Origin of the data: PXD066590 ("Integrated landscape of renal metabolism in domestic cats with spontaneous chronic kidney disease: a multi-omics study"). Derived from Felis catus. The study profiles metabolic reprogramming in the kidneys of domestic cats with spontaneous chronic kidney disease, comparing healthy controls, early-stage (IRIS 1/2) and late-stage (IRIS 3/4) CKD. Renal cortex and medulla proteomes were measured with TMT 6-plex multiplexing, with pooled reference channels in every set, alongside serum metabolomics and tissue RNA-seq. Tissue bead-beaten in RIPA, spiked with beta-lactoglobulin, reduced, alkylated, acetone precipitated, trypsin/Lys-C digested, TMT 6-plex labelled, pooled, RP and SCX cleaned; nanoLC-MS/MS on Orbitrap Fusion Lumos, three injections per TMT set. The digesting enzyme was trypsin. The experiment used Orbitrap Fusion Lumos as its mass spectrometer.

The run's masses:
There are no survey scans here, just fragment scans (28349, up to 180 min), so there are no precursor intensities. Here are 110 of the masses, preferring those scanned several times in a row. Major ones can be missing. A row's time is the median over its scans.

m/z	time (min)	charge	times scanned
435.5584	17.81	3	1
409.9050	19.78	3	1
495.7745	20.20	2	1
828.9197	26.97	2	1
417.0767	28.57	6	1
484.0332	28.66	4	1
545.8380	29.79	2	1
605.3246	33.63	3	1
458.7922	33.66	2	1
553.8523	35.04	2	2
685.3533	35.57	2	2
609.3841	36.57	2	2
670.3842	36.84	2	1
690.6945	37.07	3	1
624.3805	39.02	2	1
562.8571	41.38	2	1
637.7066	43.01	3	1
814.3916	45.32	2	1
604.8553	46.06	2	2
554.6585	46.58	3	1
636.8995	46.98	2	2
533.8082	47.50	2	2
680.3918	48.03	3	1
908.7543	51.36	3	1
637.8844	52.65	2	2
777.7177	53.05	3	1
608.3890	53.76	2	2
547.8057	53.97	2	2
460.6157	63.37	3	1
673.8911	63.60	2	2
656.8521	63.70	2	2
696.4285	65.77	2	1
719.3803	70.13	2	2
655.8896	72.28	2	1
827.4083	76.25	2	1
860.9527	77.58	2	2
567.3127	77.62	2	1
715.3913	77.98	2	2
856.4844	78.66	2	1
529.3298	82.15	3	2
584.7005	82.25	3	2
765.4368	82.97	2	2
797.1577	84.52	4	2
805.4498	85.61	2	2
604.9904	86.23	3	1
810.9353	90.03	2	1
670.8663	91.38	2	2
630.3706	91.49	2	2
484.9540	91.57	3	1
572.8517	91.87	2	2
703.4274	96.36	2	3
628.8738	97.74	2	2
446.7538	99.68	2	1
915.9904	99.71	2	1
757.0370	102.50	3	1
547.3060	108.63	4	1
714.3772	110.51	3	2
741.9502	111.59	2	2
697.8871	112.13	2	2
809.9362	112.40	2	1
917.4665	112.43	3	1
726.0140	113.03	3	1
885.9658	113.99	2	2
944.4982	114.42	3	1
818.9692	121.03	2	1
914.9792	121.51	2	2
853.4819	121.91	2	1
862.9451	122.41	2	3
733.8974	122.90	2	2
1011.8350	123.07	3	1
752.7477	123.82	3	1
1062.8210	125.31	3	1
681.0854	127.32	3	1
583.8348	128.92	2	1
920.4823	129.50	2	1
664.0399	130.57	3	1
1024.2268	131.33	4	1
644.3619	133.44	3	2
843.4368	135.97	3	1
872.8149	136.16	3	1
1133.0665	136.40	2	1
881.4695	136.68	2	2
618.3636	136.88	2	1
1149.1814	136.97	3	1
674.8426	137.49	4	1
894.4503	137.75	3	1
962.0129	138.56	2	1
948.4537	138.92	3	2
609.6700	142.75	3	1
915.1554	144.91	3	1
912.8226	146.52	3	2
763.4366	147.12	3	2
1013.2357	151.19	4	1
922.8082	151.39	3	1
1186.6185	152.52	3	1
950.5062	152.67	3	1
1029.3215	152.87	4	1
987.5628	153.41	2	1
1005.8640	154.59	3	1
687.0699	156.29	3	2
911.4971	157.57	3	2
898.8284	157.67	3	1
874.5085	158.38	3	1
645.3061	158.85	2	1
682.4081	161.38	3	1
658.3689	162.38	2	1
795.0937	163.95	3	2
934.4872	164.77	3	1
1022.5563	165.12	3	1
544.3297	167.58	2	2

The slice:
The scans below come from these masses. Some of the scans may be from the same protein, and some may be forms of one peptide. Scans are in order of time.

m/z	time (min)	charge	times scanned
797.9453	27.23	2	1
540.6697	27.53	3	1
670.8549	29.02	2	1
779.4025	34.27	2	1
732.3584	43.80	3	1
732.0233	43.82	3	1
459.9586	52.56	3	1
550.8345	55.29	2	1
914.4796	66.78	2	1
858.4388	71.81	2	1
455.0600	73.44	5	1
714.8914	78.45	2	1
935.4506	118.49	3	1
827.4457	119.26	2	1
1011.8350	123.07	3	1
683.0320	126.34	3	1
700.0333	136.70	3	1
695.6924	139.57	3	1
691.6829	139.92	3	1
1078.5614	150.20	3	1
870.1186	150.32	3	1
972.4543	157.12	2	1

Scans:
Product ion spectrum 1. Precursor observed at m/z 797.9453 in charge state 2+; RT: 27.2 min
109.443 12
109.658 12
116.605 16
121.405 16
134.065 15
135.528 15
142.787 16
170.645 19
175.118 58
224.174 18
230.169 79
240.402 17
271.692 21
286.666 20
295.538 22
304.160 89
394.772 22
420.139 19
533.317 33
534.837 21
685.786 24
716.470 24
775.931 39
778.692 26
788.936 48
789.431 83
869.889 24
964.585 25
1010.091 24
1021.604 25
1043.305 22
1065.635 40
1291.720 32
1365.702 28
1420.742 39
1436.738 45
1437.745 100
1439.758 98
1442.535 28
Explained peaks:
175.118 y1
304.160 y2
716.470 b2
964.585 b4
1065.635 b5
533.317 b5(2+)
1291.720 b7
788.936 parent-18(2+)
789.431 parent-17(2+)
230.169 cleaved tag
Proposed sequence: [+229.1629]-K[+229.1629]ETFTPEER (confident, 98%)
Protein: 2-oxoadipate dehydrogenase complex component E1 (DHTKD1, A0ABI7Y358)

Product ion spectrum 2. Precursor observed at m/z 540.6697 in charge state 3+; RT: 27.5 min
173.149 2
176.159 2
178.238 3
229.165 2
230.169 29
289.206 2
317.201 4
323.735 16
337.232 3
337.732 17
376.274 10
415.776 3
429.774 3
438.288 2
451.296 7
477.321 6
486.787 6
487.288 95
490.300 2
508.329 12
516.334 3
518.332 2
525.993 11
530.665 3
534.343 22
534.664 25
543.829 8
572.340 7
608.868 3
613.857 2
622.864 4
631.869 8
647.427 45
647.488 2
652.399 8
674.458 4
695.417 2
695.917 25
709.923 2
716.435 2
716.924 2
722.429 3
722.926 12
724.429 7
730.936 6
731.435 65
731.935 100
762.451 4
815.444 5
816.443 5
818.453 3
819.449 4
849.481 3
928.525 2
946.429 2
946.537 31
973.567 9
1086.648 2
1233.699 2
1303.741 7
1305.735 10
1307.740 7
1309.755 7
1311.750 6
Explained peaks:
376.274 y1
477.321 y2
534.343 y3
647.427 y4
762.451 y5
849.481 y6
946.537 y7
652.399 y8(2+)
317.201 b1
674.458 b2
337.732 b2(2+)
429.774 b4(2+)
973.567 b5
487.288 b5(2+)
1086.648 b6
543.829 b6(2+)
572.340 b7(2+)
622.864 b8(2+)
516.334 y3-18
928.525 y7-18
613.857 b8-18(2+)
289.206 a1
534.664 parent-18(3+)
230.169 cleaved tag
Proposed sequence: [+229.1629]-SK[+229.1629]PSDLGTK[+229.1629] (confident, 99%)
Protein: Stress-induced-phosphoprotein 1 (STIP1, A0ABI8AM07)

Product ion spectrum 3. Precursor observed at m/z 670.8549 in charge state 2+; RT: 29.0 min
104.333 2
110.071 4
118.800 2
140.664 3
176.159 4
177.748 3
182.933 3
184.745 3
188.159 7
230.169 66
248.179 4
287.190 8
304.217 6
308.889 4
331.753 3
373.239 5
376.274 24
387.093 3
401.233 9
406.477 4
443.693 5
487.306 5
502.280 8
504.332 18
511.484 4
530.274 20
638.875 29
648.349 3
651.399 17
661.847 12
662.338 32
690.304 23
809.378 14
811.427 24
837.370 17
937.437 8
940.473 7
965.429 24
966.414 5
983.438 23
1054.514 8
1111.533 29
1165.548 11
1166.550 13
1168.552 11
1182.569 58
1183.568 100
Explained peaks:
376.274 y1
504.332 y2
651.399 y3
811.427 y4
940.473 y5
1054.514 y6
287.190 b1
401.233 b2
530.274 b3
690.304 b4
837.370 b5
965.429 b6
487.306 y2-17
373.239 a2
502.280 a3
809.378 a5
937.437 a6
661.847 parent-18(2+)
662.338 parent-17(2+)
230.169 cleaved tag
Proposed sequence: [+229.1629]-GNEC[+57.0215]FQK[+229.1629] (confident, 99%)
Protein: Stress-induced-phosphoprotein 1 (STIP1, A0ABI8AM07)

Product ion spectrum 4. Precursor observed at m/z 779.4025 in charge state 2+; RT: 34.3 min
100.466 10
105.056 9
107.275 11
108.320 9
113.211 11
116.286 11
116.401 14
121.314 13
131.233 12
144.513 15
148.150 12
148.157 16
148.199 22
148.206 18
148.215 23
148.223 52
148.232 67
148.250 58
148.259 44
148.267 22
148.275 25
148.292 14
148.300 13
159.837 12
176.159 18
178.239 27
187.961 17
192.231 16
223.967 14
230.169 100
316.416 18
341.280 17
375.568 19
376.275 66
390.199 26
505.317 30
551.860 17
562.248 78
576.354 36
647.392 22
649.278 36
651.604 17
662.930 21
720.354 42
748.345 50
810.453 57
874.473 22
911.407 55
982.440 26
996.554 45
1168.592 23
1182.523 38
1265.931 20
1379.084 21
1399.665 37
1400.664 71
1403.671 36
Explained peaks:
376.275 y1
505.317 y2
576.354 y3
647.392 y4
810.453 y5
996.554 y7
1168.592 y9
390.199 b1
562.248 b3
649.278 b4
748.345 b5
911.407 b6
982.440 b7
1182.523 b9
720.354 a5
230.169 cleaved tag
Proposed sequence: [+229.1629]-C[+57.0215]GDSVYAAEK[+229.1629] (confident, 99%)
Protein: Cysteine and glycine-rich protein 2 (CSRP2, A0ABI7WVF4)

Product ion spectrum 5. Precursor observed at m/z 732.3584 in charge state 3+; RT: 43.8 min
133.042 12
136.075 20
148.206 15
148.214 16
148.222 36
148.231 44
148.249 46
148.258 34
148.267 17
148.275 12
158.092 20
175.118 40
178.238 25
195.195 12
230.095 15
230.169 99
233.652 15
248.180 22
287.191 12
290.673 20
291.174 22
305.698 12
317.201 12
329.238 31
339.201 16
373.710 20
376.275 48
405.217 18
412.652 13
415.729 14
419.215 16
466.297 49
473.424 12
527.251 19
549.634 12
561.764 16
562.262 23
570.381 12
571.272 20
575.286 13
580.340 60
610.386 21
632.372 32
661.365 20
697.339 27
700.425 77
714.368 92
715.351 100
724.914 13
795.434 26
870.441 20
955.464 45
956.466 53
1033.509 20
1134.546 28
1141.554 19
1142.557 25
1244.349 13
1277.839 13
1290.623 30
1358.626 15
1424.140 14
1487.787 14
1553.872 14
Explained peaks:
175.118 y1
632.372 y6
795.434 y7
955.464 y8
329.238 b1
466.297 b2
233.652 b2(2+)
580.340 b3
290.673 b3(2+)
339.201 b4(2+)
419.215 b5(2+)
527.251 b7(2+)
158.092 y1-17
561.764 b8-18(2+)
133.042 Imm-C(cam)
136.075 Imm-Y
230.169 cleaved tag
291.174 b3(2+) isotope
562.262 b8-18(2+) isotope
956.466 y8 isotope
Proposed sequence: [+229.1629]-VHNPC[+57.0215]TDSVC[+57.0215]YSVAVTR selected as M+1 (confident, 99%)
Protein: Signal induced proliferation associated 1 like 1 (SIPA1L1, A0ABI7ZAX3)

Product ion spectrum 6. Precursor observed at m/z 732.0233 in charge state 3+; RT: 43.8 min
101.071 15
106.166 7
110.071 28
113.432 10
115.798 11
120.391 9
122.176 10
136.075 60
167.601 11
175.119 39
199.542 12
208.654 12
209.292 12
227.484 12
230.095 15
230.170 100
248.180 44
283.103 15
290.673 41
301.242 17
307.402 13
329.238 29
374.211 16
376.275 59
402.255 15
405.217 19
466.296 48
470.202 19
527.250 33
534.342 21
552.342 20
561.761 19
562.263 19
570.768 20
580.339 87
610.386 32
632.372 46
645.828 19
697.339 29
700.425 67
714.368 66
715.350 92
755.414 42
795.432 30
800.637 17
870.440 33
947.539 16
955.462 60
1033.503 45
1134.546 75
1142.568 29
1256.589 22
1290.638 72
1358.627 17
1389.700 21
Explained peaks:
175.119 y1
632.372 y6
795.432 y7
955.462 y8
1256.589 y11
329.238 b1
466.296 b2
580.339 b3
290.673 b3(2+)
527.250 b7(2+)
570.768 b8(2+)
561.761 b8-18(2+)
301.242 a1
552.342 a3
110.071 Imm-H
136.075 Imm-Y
230.170 cleaved tag
562.263 b8-18(2+) isotope
Proposed sequence: [+229.1629]-VHNPC[+57.0215]TDSVC[+57.0215]YSVAVTR (confident, 99%)
Protein: Signal induced proliferation associated 1 like 1 (SIPA1L1, A0ABI7ZAX3)

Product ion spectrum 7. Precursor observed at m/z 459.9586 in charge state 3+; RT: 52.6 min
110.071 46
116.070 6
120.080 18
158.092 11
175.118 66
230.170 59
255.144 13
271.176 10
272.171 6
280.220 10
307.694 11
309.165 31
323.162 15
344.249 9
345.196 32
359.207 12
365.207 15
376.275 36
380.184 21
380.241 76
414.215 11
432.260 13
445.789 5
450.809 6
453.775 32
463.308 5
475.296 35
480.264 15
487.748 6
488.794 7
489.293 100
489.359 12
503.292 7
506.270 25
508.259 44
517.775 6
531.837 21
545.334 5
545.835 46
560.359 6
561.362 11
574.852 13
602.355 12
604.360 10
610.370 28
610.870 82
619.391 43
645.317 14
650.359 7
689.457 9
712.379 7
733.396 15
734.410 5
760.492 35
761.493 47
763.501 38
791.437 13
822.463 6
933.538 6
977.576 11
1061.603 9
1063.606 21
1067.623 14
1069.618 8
Explained peaks:
175.118 y1
619.391 y5
734.410 y6
791.437 y7
380.241 b3(2+)
453.775 b4(2+)
977.576 b5
489.293 b5(2+)
545.835 b6(2+)
158.092 y1-17
271.176 y2-17
120.080 Imm-F
230.170 cleaved tag
Proposed sequence: [+229.1629]-K[+229.1629]GDFAIIR (confident, 99%)
Protein: 2-oxoadipate dehydrogenase complex component E1 (DHTKD1, A0ABI7Y358)

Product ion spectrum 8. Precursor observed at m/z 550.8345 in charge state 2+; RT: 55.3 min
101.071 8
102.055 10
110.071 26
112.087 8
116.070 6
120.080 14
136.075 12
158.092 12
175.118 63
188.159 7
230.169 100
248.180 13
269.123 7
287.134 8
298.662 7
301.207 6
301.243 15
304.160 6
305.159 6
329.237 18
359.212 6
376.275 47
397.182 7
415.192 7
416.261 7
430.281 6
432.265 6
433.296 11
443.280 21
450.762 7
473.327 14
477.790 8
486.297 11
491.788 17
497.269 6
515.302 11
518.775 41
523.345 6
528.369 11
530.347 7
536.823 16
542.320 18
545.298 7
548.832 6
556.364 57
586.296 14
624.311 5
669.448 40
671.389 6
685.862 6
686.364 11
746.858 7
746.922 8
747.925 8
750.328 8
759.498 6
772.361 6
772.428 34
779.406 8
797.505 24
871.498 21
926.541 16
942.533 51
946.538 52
Explained peaks:
175.118 y1
304.160 y2
545.298 y4
772.428 y6
329.237 b1
443.280 b2
556.364 b3
669.448 b4
797.505 b5
926.541 b6
158.092 y1-17
287.134 y2-17
415.192 y3-17
301.243 a1
528.369 a3
542.320 parent-17(2+)
101.071 Imm-Q
102.055 Imm-E
112.087 Imm-R-17
230.169 cleaved tag
Proposed sequence: [+229.1629]-VNLLQER (leaning, 65%); or [+229.1629]-VNIIQER (doubtful, 30%)
I/L variants: identical fragment masses.
Protein: NADH dehydrogenase [ubiquinone] 1 beta subcomplex subunit 10 (NDUFB10, A0ABI7WCT0)
Probably co-isolated: [+229.1629]-VADYTFR, charge 2, m/z 550.80; its peaks: b3 515.302, y4 586.296, y6 772.361, b5 779.406

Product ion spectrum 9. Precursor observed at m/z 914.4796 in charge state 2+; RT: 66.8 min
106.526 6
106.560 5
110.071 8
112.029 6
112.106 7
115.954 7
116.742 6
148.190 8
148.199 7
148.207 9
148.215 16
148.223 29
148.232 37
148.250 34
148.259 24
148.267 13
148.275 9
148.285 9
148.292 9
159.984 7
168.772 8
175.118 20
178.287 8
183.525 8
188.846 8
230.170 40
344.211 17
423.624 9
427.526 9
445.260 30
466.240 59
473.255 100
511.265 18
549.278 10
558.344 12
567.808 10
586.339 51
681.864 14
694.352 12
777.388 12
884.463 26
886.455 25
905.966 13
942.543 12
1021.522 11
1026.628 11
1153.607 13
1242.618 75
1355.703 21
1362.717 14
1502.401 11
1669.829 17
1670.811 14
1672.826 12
Explained peaks:
175.118 y1
466.240 y3
694.352 y5
1242.618 y10
1355.703 y11
344.211 b1
473.255 b2
586.339 b3
884.463 b6
1021.522 b7
511.265 b7(2+)
567.808 b8(2+)
1362.717 b10
681.864 b10(2+)
445.260 a2
558.344 a3
905.966 parent-17(2+)
549.278 PNSHI internal
110.071 Imm-H
230.170 cleaved tag
Proposed sequence: [+229.1629]-NEIPNSHILDQYR (confident, 99%)
Protein: Cystathionine beta-synthase (CBS, A0ABI7ZK01)

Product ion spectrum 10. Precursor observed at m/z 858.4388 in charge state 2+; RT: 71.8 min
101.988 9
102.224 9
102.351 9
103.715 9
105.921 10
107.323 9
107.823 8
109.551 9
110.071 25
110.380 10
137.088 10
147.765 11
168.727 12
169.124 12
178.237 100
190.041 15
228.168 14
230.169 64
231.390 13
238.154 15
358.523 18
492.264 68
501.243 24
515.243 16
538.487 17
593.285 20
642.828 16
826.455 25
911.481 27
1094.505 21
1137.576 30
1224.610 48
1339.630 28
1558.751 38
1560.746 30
Explained peaks:
911.481 y8
1137.576 y10
1224.610 y11
1339.630 y12
492.264 b2
515.243 b7(2+)
593.285 b9(2+)
642.828 b10(2+)
110.071 Imm-H
230.169 cleaved tag
Proposed sequence: [+229.1629]-FDSPESHVGVAWR (confident, 99%)
Protein: Cystathionine beta-synthase (CBS, A0ABI7ZK01)

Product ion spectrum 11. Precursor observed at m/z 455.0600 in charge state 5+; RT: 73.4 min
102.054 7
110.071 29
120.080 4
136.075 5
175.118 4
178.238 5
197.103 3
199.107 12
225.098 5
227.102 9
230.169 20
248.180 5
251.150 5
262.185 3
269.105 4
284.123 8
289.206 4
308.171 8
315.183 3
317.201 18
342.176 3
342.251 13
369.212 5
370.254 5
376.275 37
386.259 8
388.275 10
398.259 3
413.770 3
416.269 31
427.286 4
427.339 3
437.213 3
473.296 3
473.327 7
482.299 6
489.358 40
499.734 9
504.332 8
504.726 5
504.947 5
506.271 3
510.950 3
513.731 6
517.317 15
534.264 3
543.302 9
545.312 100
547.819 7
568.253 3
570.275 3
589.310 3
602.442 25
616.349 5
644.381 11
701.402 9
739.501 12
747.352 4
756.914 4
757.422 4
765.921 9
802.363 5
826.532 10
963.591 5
Explained peaks:
376.275 y1
489.358 y2
602.442 y3
739.501 y4
370.254 y4(2+)
826.532 y5
413.770 y5(2+)
963.591 y6
482.299 y6(2+)
547.819 y7(2+)
616.349 y8(2+)
701.402 y10(2+)
765.921 y11(2+)
510.950 y11(3+)
543.302 y12(3+)
317.201 b1
416.269 b2
545.312 b3
644.381 b4
473.296 y6-18(2+)
756.914 y11-18(2+)
398.259 b2-18
289.206 a1
388.275 a2
517.317 a3
197.103 HS-28 internal
199.107 PE-28 internal
225.098 HS internal
227.102 PE internal
251.150 LH internal
269.105 HM internal
284.123 PEG internal
308.171 GLH internal
437.213 EGLH internal
534.264 PEGLH internal
102.054 Imm-E
110.071 Imm-H
230.169 cleaved tag
757.422 y11-18(2+) isotope
Proposed sequence: [+229.1629]-SVEVPEGLHMHSHLLK[+229.1629] (confident, 99%)
Protein: 2-oxoadipate dehydrogenase complex component E1 (DHTKD1, A0ABI7Y358)

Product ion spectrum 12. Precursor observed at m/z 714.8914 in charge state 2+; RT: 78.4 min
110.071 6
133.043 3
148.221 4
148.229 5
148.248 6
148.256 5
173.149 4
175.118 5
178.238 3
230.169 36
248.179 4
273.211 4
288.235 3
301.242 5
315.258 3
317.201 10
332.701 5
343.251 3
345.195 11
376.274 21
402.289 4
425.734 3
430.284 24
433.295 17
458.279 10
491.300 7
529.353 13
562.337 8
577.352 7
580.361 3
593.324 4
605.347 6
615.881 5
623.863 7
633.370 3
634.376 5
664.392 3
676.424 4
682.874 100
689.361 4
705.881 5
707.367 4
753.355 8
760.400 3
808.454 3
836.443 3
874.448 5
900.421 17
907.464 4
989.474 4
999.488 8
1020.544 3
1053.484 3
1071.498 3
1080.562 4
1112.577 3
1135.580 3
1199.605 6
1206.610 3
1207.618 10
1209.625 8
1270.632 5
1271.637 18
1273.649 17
Explained peaks:
376.274 y1
433.295 y2
593.324 y3
753.355 y4
900.421 y5
999.488 y6
1112.577 y7
317.201 b1
430.284 b2
529.353 b3
676.424 b4
836.443 b5
402.289 a2
808.454 a5
705.881 parent-18(2+)
133.043 Imm-C(cam)
230.169 cleaved tag
Proposed sequence: [+229.1629]-SLVFC[+57.0215]C[+57.0215]GK[+229.1629] (confident, 99%)
Protein: 2-oxoadipate dehydrogenase complex component E1 (DHTKD1, A0ABI7Y358)

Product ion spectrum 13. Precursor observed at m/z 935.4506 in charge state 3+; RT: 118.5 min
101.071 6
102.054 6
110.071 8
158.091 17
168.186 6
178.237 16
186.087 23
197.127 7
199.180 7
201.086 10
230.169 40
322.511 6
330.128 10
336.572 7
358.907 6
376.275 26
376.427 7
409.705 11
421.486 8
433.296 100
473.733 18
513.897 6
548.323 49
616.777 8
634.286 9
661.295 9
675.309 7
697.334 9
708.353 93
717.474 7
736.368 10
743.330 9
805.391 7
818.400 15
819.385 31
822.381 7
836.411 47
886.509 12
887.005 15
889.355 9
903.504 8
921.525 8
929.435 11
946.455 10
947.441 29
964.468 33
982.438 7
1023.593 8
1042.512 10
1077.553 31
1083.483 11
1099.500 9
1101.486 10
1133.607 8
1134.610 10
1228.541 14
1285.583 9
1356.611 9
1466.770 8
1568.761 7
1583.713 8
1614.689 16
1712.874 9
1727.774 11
Explained peaks:
376.275 y1
433.296 y2
548.323 y3
708.353 y4
836.411 y5
964.468 y6
1077.553 y7
186.087 b2
805.391 b8
1083.483 b10
1285.583 b12
1356.611 b13
743.330 b14(2+)
1614.689 b15
1727.774 b16
818.400 y5-18
819.385 y5-17
409.705 y5-18(2+)
946.455 y6-18
947.441 y6-17
473.733 y6-18(2+)
634.286 b12-18(2+)
158.091 a2
929.435 parent-18(3+)
201.086 AE internal
330.128 AEE internal
101.071 Imm-Q
102.054 Imm-E
110.071 Imm-H
230.169 cleaved tag
Proposed sequence: NASNPLAHYDTTAEEILQQC[+57.0215]DGK[+229.1629] (confident, 99%)
Protein: Cystathionine beta-synthase (CBS, A0ABI7ZK01)

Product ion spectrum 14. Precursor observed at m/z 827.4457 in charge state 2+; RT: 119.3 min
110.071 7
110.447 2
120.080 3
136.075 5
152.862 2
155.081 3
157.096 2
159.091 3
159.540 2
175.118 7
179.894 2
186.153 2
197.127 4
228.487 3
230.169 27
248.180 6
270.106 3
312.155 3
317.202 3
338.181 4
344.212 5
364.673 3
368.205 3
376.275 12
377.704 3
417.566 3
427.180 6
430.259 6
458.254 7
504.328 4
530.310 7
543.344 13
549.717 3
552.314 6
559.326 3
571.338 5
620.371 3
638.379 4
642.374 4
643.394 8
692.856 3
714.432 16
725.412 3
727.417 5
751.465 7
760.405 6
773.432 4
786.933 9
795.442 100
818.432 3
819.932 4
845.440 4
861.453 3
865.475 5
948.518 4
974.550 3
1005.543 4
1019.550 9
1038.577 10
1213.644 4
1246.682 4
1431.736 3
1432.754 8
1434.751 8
Explained peaks:
175.118 y1
338.181 y2
552.314 y4
865.475 y7
344.212 b1
458.254 b2
571.338 b3
642.374 b4
1019.550 y9-64
1246.682 y11-64
725.412 b5-64
1038.577 b8-64
430.259 a2
543.344 a3
795.442 parent-64(2+)
818.432 parent-18(2+)
136.075 Imm-Y
230.169 cleaved tag
Proposed sequence: [+229.1629]-NNIAM[+15.9949]ALELTYR (confident, 99%)
Protein: ATP synthase subunit b (ATP5PB, A0ABI7Z181)

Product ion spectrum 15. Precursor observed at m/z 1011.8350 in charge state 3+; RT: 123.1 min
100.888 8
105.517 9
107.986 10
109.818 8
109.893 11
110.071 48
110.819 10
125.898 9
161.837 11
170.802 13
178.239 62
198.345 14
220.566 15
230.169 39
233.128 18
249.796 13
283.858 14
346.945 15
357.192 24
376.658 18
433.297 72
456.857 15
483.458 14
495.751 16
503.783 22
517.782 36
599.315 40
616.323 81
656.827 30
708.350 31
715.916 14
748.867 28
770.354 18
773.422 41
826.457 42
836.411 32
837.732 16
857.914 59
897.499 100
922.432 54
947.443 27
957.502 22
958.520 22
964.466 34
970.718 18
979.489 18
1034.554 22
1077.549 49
Compared with scan 13, this peptide measures about 229.15 Da heavier. The peaks in common include that scan's y2, y4, y5, y6 and y7. Moved by the same mass, divided by the ion's charge: that scan's b8 to 1034.554, b14(2+) to 857.914.
Explained peaks:
433.297 y2
708.350 y4
836.411 y5
964.466 y6
1077.549 y7
616.323 b4
826.457 b6
897.499 b7
1034.554 b8
517.782 b8(2+)
599.315 b9(2+)
656.827 b10(2+)
857.914 b14(2+)
922.432 b15(2+)
947.443 y6-17
748.867 b12-18(2+)
110.071 Imm-H
230.169 cleaved tag
Proposed sequence: [+229.1629]-NASNPLAHYDTTAEEILQQC[+57.0215]DGK[+229.1629] (confident, 99%)
Protein: Cystathionine beta-synthase (CBS, A0ABI7ZK01)

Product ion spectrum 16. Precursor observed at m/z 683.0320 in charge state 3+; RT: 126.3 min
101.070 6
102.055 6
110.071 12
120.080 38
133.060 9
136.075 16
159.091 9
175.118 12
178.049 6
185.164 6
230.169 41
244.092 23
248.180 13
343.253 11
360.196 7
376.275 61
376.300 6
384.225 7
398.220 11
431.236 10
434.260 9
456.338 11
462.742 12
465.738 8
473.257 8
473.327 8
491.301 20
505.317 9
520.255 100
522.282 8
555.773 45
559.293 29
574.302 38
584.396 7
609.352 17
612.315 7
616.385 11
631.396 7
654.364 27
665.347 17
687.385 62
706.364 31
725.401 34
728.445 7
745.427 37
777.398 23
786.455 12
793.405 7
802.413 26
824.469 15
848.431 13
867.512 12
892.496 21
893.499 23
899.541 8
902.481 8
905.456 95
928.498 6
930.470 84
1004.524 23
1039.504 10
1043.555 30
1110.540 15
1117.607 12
Explained peaks:
376.275 y1
491.301 y2
654.364 y3
725.401 y4
824.469 y5
343.253 b1
609.352 b3
398.220 b4(2+)
462.742 b5(2+)
1039.504 b6
520.255 b6(2+)
1110.540 b7
555.773 b7(2+)
612.315 b8(2+)
102.055 Imm-E
110.071 Imm-H
136.075 Imm-Y
159.091 Imm-W
230.169 cleaved tag
Proposed sequence: [+229.1629]-LHEWEDALVAYDK[+229.1629] (confident, 99%)
Protein: Serine/threonine-protein kinase mTOR (MTOR, A0ABI8AKT5)

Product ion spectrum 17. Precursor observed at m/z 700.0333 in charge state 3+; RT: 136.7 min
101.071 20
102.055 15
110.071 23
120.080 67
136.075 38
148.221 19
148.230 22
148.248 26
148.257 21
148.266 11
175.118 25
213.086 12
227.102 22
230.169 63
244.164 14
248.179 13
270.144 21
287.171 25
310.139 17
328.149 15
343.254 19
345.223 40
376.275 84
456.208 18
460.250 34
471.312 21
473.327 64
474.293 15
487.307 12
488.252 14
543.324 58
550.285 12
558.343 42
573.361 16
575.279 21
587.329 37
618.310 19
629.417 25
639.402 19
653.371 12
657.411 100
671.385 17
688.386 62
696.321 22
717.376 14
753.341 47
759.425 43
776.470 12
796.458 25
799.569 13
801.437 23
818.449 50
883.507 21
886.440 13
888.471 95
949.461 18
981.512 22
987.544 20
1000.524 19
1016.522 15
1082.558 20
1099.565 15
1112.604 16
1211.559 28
Explained peaks:
175.118 y1
543.324 y5
671.385 y6
818.449 y7
981.512 y8
1082.558 y9
343.254 b1
474.293 b2
573.361 b3
688.386 b4
759.425 b5
888.471 b6
1016.522 b7
653.371 y6-18
1099.565 b8-18
101.071 Imm-Q
102.055 Imm-E
120.080 Imm-F
136.075 Imm-Y
230.169 cleaved tag
Proposed sequence: [+229.1629]-LMVDAEQTYFQPAISR (confident, 99%)
Protein: Proline dehydrogenase (LOC101100421, A0ABI8AJQ0)
Probably co-isolated: [+229.1629]-GMYDGPVFDLTTTPK[+229.1629], charge 3, m/z 700.71; its peaks: y1 376.275, y2 473.327, b4 696.321, b5 753.341, y5 776.470, b7 949.461, b9 1211.559

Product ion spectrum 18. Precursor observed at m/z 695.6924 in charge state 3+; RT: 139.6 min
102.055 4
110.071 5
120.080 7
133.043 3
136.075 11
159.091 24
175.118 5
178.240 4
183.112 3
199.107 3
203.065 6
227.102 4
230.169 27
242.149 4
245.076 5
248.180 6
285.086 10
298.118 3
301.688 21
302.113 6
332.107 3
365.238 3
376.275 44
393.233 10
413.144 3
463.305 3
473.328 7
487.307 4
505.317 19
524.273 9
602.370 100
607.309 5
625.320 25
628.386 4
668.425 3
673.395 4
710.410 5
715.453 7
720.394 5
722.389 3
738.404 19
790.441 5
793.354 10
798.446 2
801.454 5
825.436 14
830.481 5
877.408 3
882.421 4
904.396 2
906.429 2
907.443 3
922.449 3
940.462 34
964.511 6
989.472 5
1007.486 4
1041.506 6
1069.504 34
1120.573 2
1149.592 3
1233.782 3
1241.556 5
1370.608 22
Explained peaks:
376.275 y1
505.317 y2
602.370 y3
301.688 y3(2+)
715.453 y4
830.481 y5
393.233 b1
524.273 b2
625.320 b3
738.404 b4
825.436 b5
940.462 b6
1069.504 b7
1370.608 b9
487.307 y2-18
607.309 b3-18
720.394 b4-18
922.449 b6-18
365.238 a1
710.410 a4
1041.506 a7
199.107 PE-28 internal
203.065 SD internal
227.102 PE internal
245.076 DE internal
302.113 WD internal
332.107 SDE internal
102.055 Imm-E
136.075 Imm-Y
159.091 Imm-W
230.169 cleaved tag
Proposed sequence: [+229.1629]-YMTISDEWDIPEK[+229.1629] (confident, 99%)
Protein: Eukaryotic translation initiation factor 3 subunit B (EIF3B, A0ABI7W587)

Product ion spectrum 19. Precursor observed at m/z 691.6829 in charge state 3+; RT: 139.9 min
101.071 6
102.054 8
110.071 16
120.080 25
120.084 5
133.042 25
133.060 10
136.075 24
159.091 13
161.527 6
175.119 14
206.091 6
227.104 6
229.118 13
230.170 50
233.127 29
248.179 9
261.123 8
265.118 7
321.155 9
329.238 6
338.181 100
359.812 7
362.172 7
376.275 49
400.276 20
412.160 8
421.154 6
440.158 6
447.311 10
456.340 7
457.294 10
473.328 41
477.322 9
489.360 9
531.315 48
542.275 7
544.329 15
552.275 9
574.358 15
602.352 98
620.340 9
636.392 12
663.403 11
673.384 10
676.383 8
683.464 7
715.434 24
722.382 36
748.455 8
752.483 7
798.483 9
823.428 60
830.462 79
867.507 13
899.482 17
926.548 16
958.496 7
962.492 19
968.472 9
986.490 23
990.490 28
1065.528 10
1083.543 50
Explained peaks:
175.119 y1
338.181 y2
552.275 y4
722.382 y6
823.428 y7
986.490 y8
1083.543 y9
542.275 y9(2+)
400.276 b2
531.315 b3
602.352 b4
715.434 b5
830.462 b6
990.490 b7
321.155 y2-17
968.472 y8-18
1065.528 y9-18
574.358 a4
962.492 a7
229.118 ID internal
233.127 PY-28 internal
261.123 PY internal
265.118 YT internal
362.172 PYT internal
421.154 C[+57.0215]PY internal
133.042 Imm-C(cam)
136.075 Imm-Y
230.170 cleaved tag
Proposed sequence: [+229.1629]-GLMAIDC[+57.0215]PYTGIVDYR (confident, 99%)
Protein: L-2-hydroxyglutarate dehydrogenase, mitochondrial (L2HGDH, A0ABI7WK43)

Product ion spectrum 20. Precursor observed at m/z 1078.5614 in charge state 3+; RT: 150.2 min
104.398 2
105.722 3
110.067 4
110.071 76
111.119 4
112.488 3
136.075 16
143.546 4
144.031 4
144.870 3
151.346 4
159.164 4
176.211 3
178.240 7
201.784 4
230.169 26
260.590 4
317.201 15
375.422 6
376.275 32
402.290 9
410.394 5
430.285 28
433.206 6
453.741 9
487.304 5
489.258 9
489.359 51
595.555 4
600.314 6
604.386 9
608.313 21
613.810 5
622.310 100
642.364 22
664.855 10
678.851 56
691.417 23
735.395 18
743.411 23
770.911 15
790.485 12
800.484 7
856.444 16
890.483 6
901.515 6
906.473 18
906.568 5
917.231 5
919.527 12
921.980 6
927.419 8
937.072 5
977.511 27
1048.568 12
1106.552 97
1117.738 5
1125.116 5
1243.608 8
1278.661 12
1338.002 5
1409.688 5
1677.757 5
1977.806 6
Explained peaks:
376.275 y1
489.359 y2
604.386 y3
691.417 y4
790.485 y5
919.527 y6
1048.568 y7
1278.661 y9
1409.688 y10
317.201 b1
430.285 b2
642.364 b4
743.411 b5
906.473 b6
977.511 b7
1106.552 b8
1243.608 b9
622.310 b9(2+)
678.851 b10(2+)
735.395 b11(2+)
770.911 b12(2+)
856.444 b14(2+)
901.515 y6-18
402.290 a2
110.071 Imm-H
136.075 Imm-Y
230.169 cleaved tag
Proposed sequence: [+229.1629]-SIPDTYAEHLIANGLMTEEEVSDIK[+229.1629] (confident, 99%)
Protein: 2-oxoadipate dehydrogenase complex component E1 (DHTKD1, A0ABI7Y358)

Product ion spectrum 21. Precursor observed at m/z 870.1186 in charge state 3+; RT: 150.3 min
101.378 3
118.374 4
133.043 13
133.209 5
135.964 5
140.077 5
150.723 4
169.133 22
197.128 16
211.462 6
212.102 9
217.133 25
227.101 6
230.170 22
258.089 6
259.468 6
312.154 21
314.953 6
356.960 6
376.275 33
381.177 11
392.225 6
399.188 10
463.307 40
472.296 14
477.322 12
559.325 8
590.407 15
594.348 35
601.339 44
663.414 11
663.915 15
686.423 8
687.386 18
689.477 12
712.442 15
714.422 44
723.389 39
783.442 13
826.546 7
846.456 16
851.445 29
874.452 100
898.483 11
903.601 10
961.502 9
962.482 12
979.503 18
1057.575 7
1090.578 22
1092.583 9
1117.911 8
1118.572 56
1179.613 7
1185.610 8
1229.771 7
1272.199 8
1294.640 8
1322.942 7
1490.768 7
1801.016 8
Explained peaks:
376.275 y1
463.307 y2
594.348 y3
723.389 y4
851.445 y5
979.503 y6
1092.583 y7
1179.613 y8
1294.640 y9
1490.768 y11
472.296 b2
601.339 b3
714.422 b4
874.452 b5
1118.572 b7
961.502 y6-18
962.482 y6-17
686.423 a4
846.456 a5
1090.578 a7
169.133 PV-28 internal
197.128 PV internal
258.089 C[+57.0215]P internal
312.154 PVD internal
399.188 PVDS internal
133.043 Imm-C(cam)
230.170 cleaved tag
Proposed sequence: [+229.1629]-LEELC[+57.0215]PFPVDSLQQEMSK[+229.1629] (confident, 99%)
Protein: 2-oxoadipate dehydrogenase complex component E1 (DHTKD1, A0ABI7Y358)

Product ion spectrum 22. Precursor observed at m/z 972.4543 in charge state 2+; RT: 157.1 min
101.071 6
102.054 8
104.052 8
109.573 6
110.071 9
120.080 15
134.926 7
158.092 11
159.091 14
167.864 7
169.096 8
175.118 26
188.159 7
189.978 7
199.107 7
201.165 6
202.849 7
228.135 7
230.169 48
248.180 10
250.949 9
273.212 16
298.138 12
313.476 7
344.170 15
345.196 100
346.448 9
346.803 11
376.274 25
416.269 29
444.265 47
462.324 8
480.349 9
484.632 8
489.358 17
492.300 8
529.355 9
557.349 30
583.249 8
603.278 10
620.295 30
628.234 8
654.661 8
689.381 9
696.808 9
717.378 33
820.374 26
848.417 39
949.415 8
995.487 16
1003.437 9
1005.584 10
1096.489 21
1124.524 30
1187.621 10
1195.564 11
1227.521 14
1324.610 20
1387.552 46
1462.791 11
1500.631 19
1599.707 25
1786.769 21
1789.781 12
Explained peaks:
175.118 y1
620.295 y4
820.374 y6
949.415 y7
1096.489 y8
1227.521 y9
1387.552 y10
1500.631 y11
1599.707 y12
345.196 b1
444.265 b2
557.349 b3
717.378 b4
848.417 b5
995.487 b6
1124.524 b7
1195.564 b8
1324.610 b9
158.092 y1-17
344.170 y2-17
416.269 a2
529.355 a3
689.381 a4
101.071 Imm-Q
102.054 Imm-E
104.052 Imm-M
120.080 Imm-F
159.091 Imm-W
230.169 cleaved tag
Proposed sequence: [+229.1629]-DVLC[+57.0215]MFEAEMQWR (confident, 99%)
Protein: NADH dehydrogenase [ubiquinone] 1 beta subcomplex subunit 10 (NDUFB10, A0ABI7WCT0)

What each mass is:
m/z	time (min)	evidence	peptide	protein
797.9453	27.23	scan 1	[+229.1629]-K[+229.1629]ETFTPEER	DHTKD1
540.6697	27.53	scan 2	[+229.1629]-SK[+229.1629]PSDLGTK[+229.1629]	STIP1
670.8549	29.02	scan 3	[+229.1629]-GNEC[+57.0215]FQK[+229.1629]	STIP1
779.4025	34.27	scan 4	[+229.1629]-C[+57.0215]GDSVYAAEK[+229.1629]	CSRP2
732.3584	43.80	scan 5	[+229.1629]-VHNPC[+57.0215]TDSVC[+57.0215]YSVAVTR selected as M+1	SIPA1L1
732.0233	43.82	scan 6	[+229.1629]-VHNPC[+57.0215]TDSVC[+57.0215]YSVAVTR	SIPA1L1
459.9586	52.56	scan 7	[+229.1629]-K[+229.1629]GDFAIIR	DHTKD1
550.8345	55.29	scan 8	[+229.1629]-VNLLQER (I or L uncertain)	NDUFB10
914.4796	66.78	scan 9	[+229.1629]-NEIPNSHILDQYR	CBS
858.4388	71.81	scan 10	[+229.1629]-FDSPESHVGVAWR	CBS
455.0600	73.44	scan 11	[+229.1629]-SVEVPEGLHMHSHLLK[+229.1629]	DHTKD1
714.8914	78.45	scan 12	[+229.1629]-SLVFC[+57.0215]C[+57.0215]GK[+229.1629]	DHTKD1
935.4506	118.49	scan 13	NASNPLAHYDTTAEEILQQC[+57.0215]DGK[+229.1629]	CBS
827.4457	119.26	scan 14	[+229.1629]-NNIAM[+15.9949]ALELTYR	ATP5PB
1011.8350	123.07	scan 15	[+229.1629]-NASNPLAHYDTTAEEILQQC[+57.0215]DGK[+229.1629]	CBS
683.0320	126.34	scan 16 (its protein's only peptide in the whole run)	[+229.1629]-LHEWEDALVAYDK[+229.1629]	MTOR (rests on one peptide)
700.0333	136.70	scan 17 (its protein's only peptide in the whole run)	[+229.1629]-LMVDAEQTYFQPAISR	Proline dehydrogenase (A0ABI8AJQ0) (rests on one peptide)
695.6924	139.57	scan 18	[+229.1629]-YMTISDEWDIPEK[+229.1629]	EIF3B
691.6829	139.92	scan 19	[+229.1629]-GLMAIDC[+57.0215]PYTGIVDYR	L2HGDH
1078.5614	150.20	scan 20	[+229.1629]-SIPDTYAEHLIANGLMTEEEVSDIK[+229.1629]	DHTKD1
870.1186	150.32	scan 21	[+229.1629]-LEELC[+57.0215]PFPVDSLQQEMSK[+229.1629]	DHTKD1
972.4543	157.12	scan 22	[+229.1629]-DVLC[+57.0215]MFEAEMQWR	NDUFB10

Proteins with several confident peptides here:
- Scans 1, 7, 11, 12, 20 and 21: 6 peptides of 2-oxoadipate dehydrogenase complex component E1 (DHTKD1, A0ABI7Y358). These scans cover residues 156-164, 458-482, 539-554, 805-812 and 828-853 of its 920 residues.
- Scans 2 and 3: 2 peptides of Stress-induced-phosphoprotein 1 (STIP1, A0ABI8AM07). These scans cover residues 161-169 and 367-373 of its 630 residues.
- Scans 8 and 22: 2 peptides of NADH dehydrogenase [ubiquinone] 1 beta subcomplex subunit 10 (NDUFB10, A0ABI7WCT0). These scans cover residues 75-87 and 97-103 of its 170 residues.
- Scans 9, 10, 13 and 15: 3 peptides of Cystathionine beta-synthase (CBS, A0ABI7ZK01). These scans cover residues 436-448 and 451-486 of its 830 residues.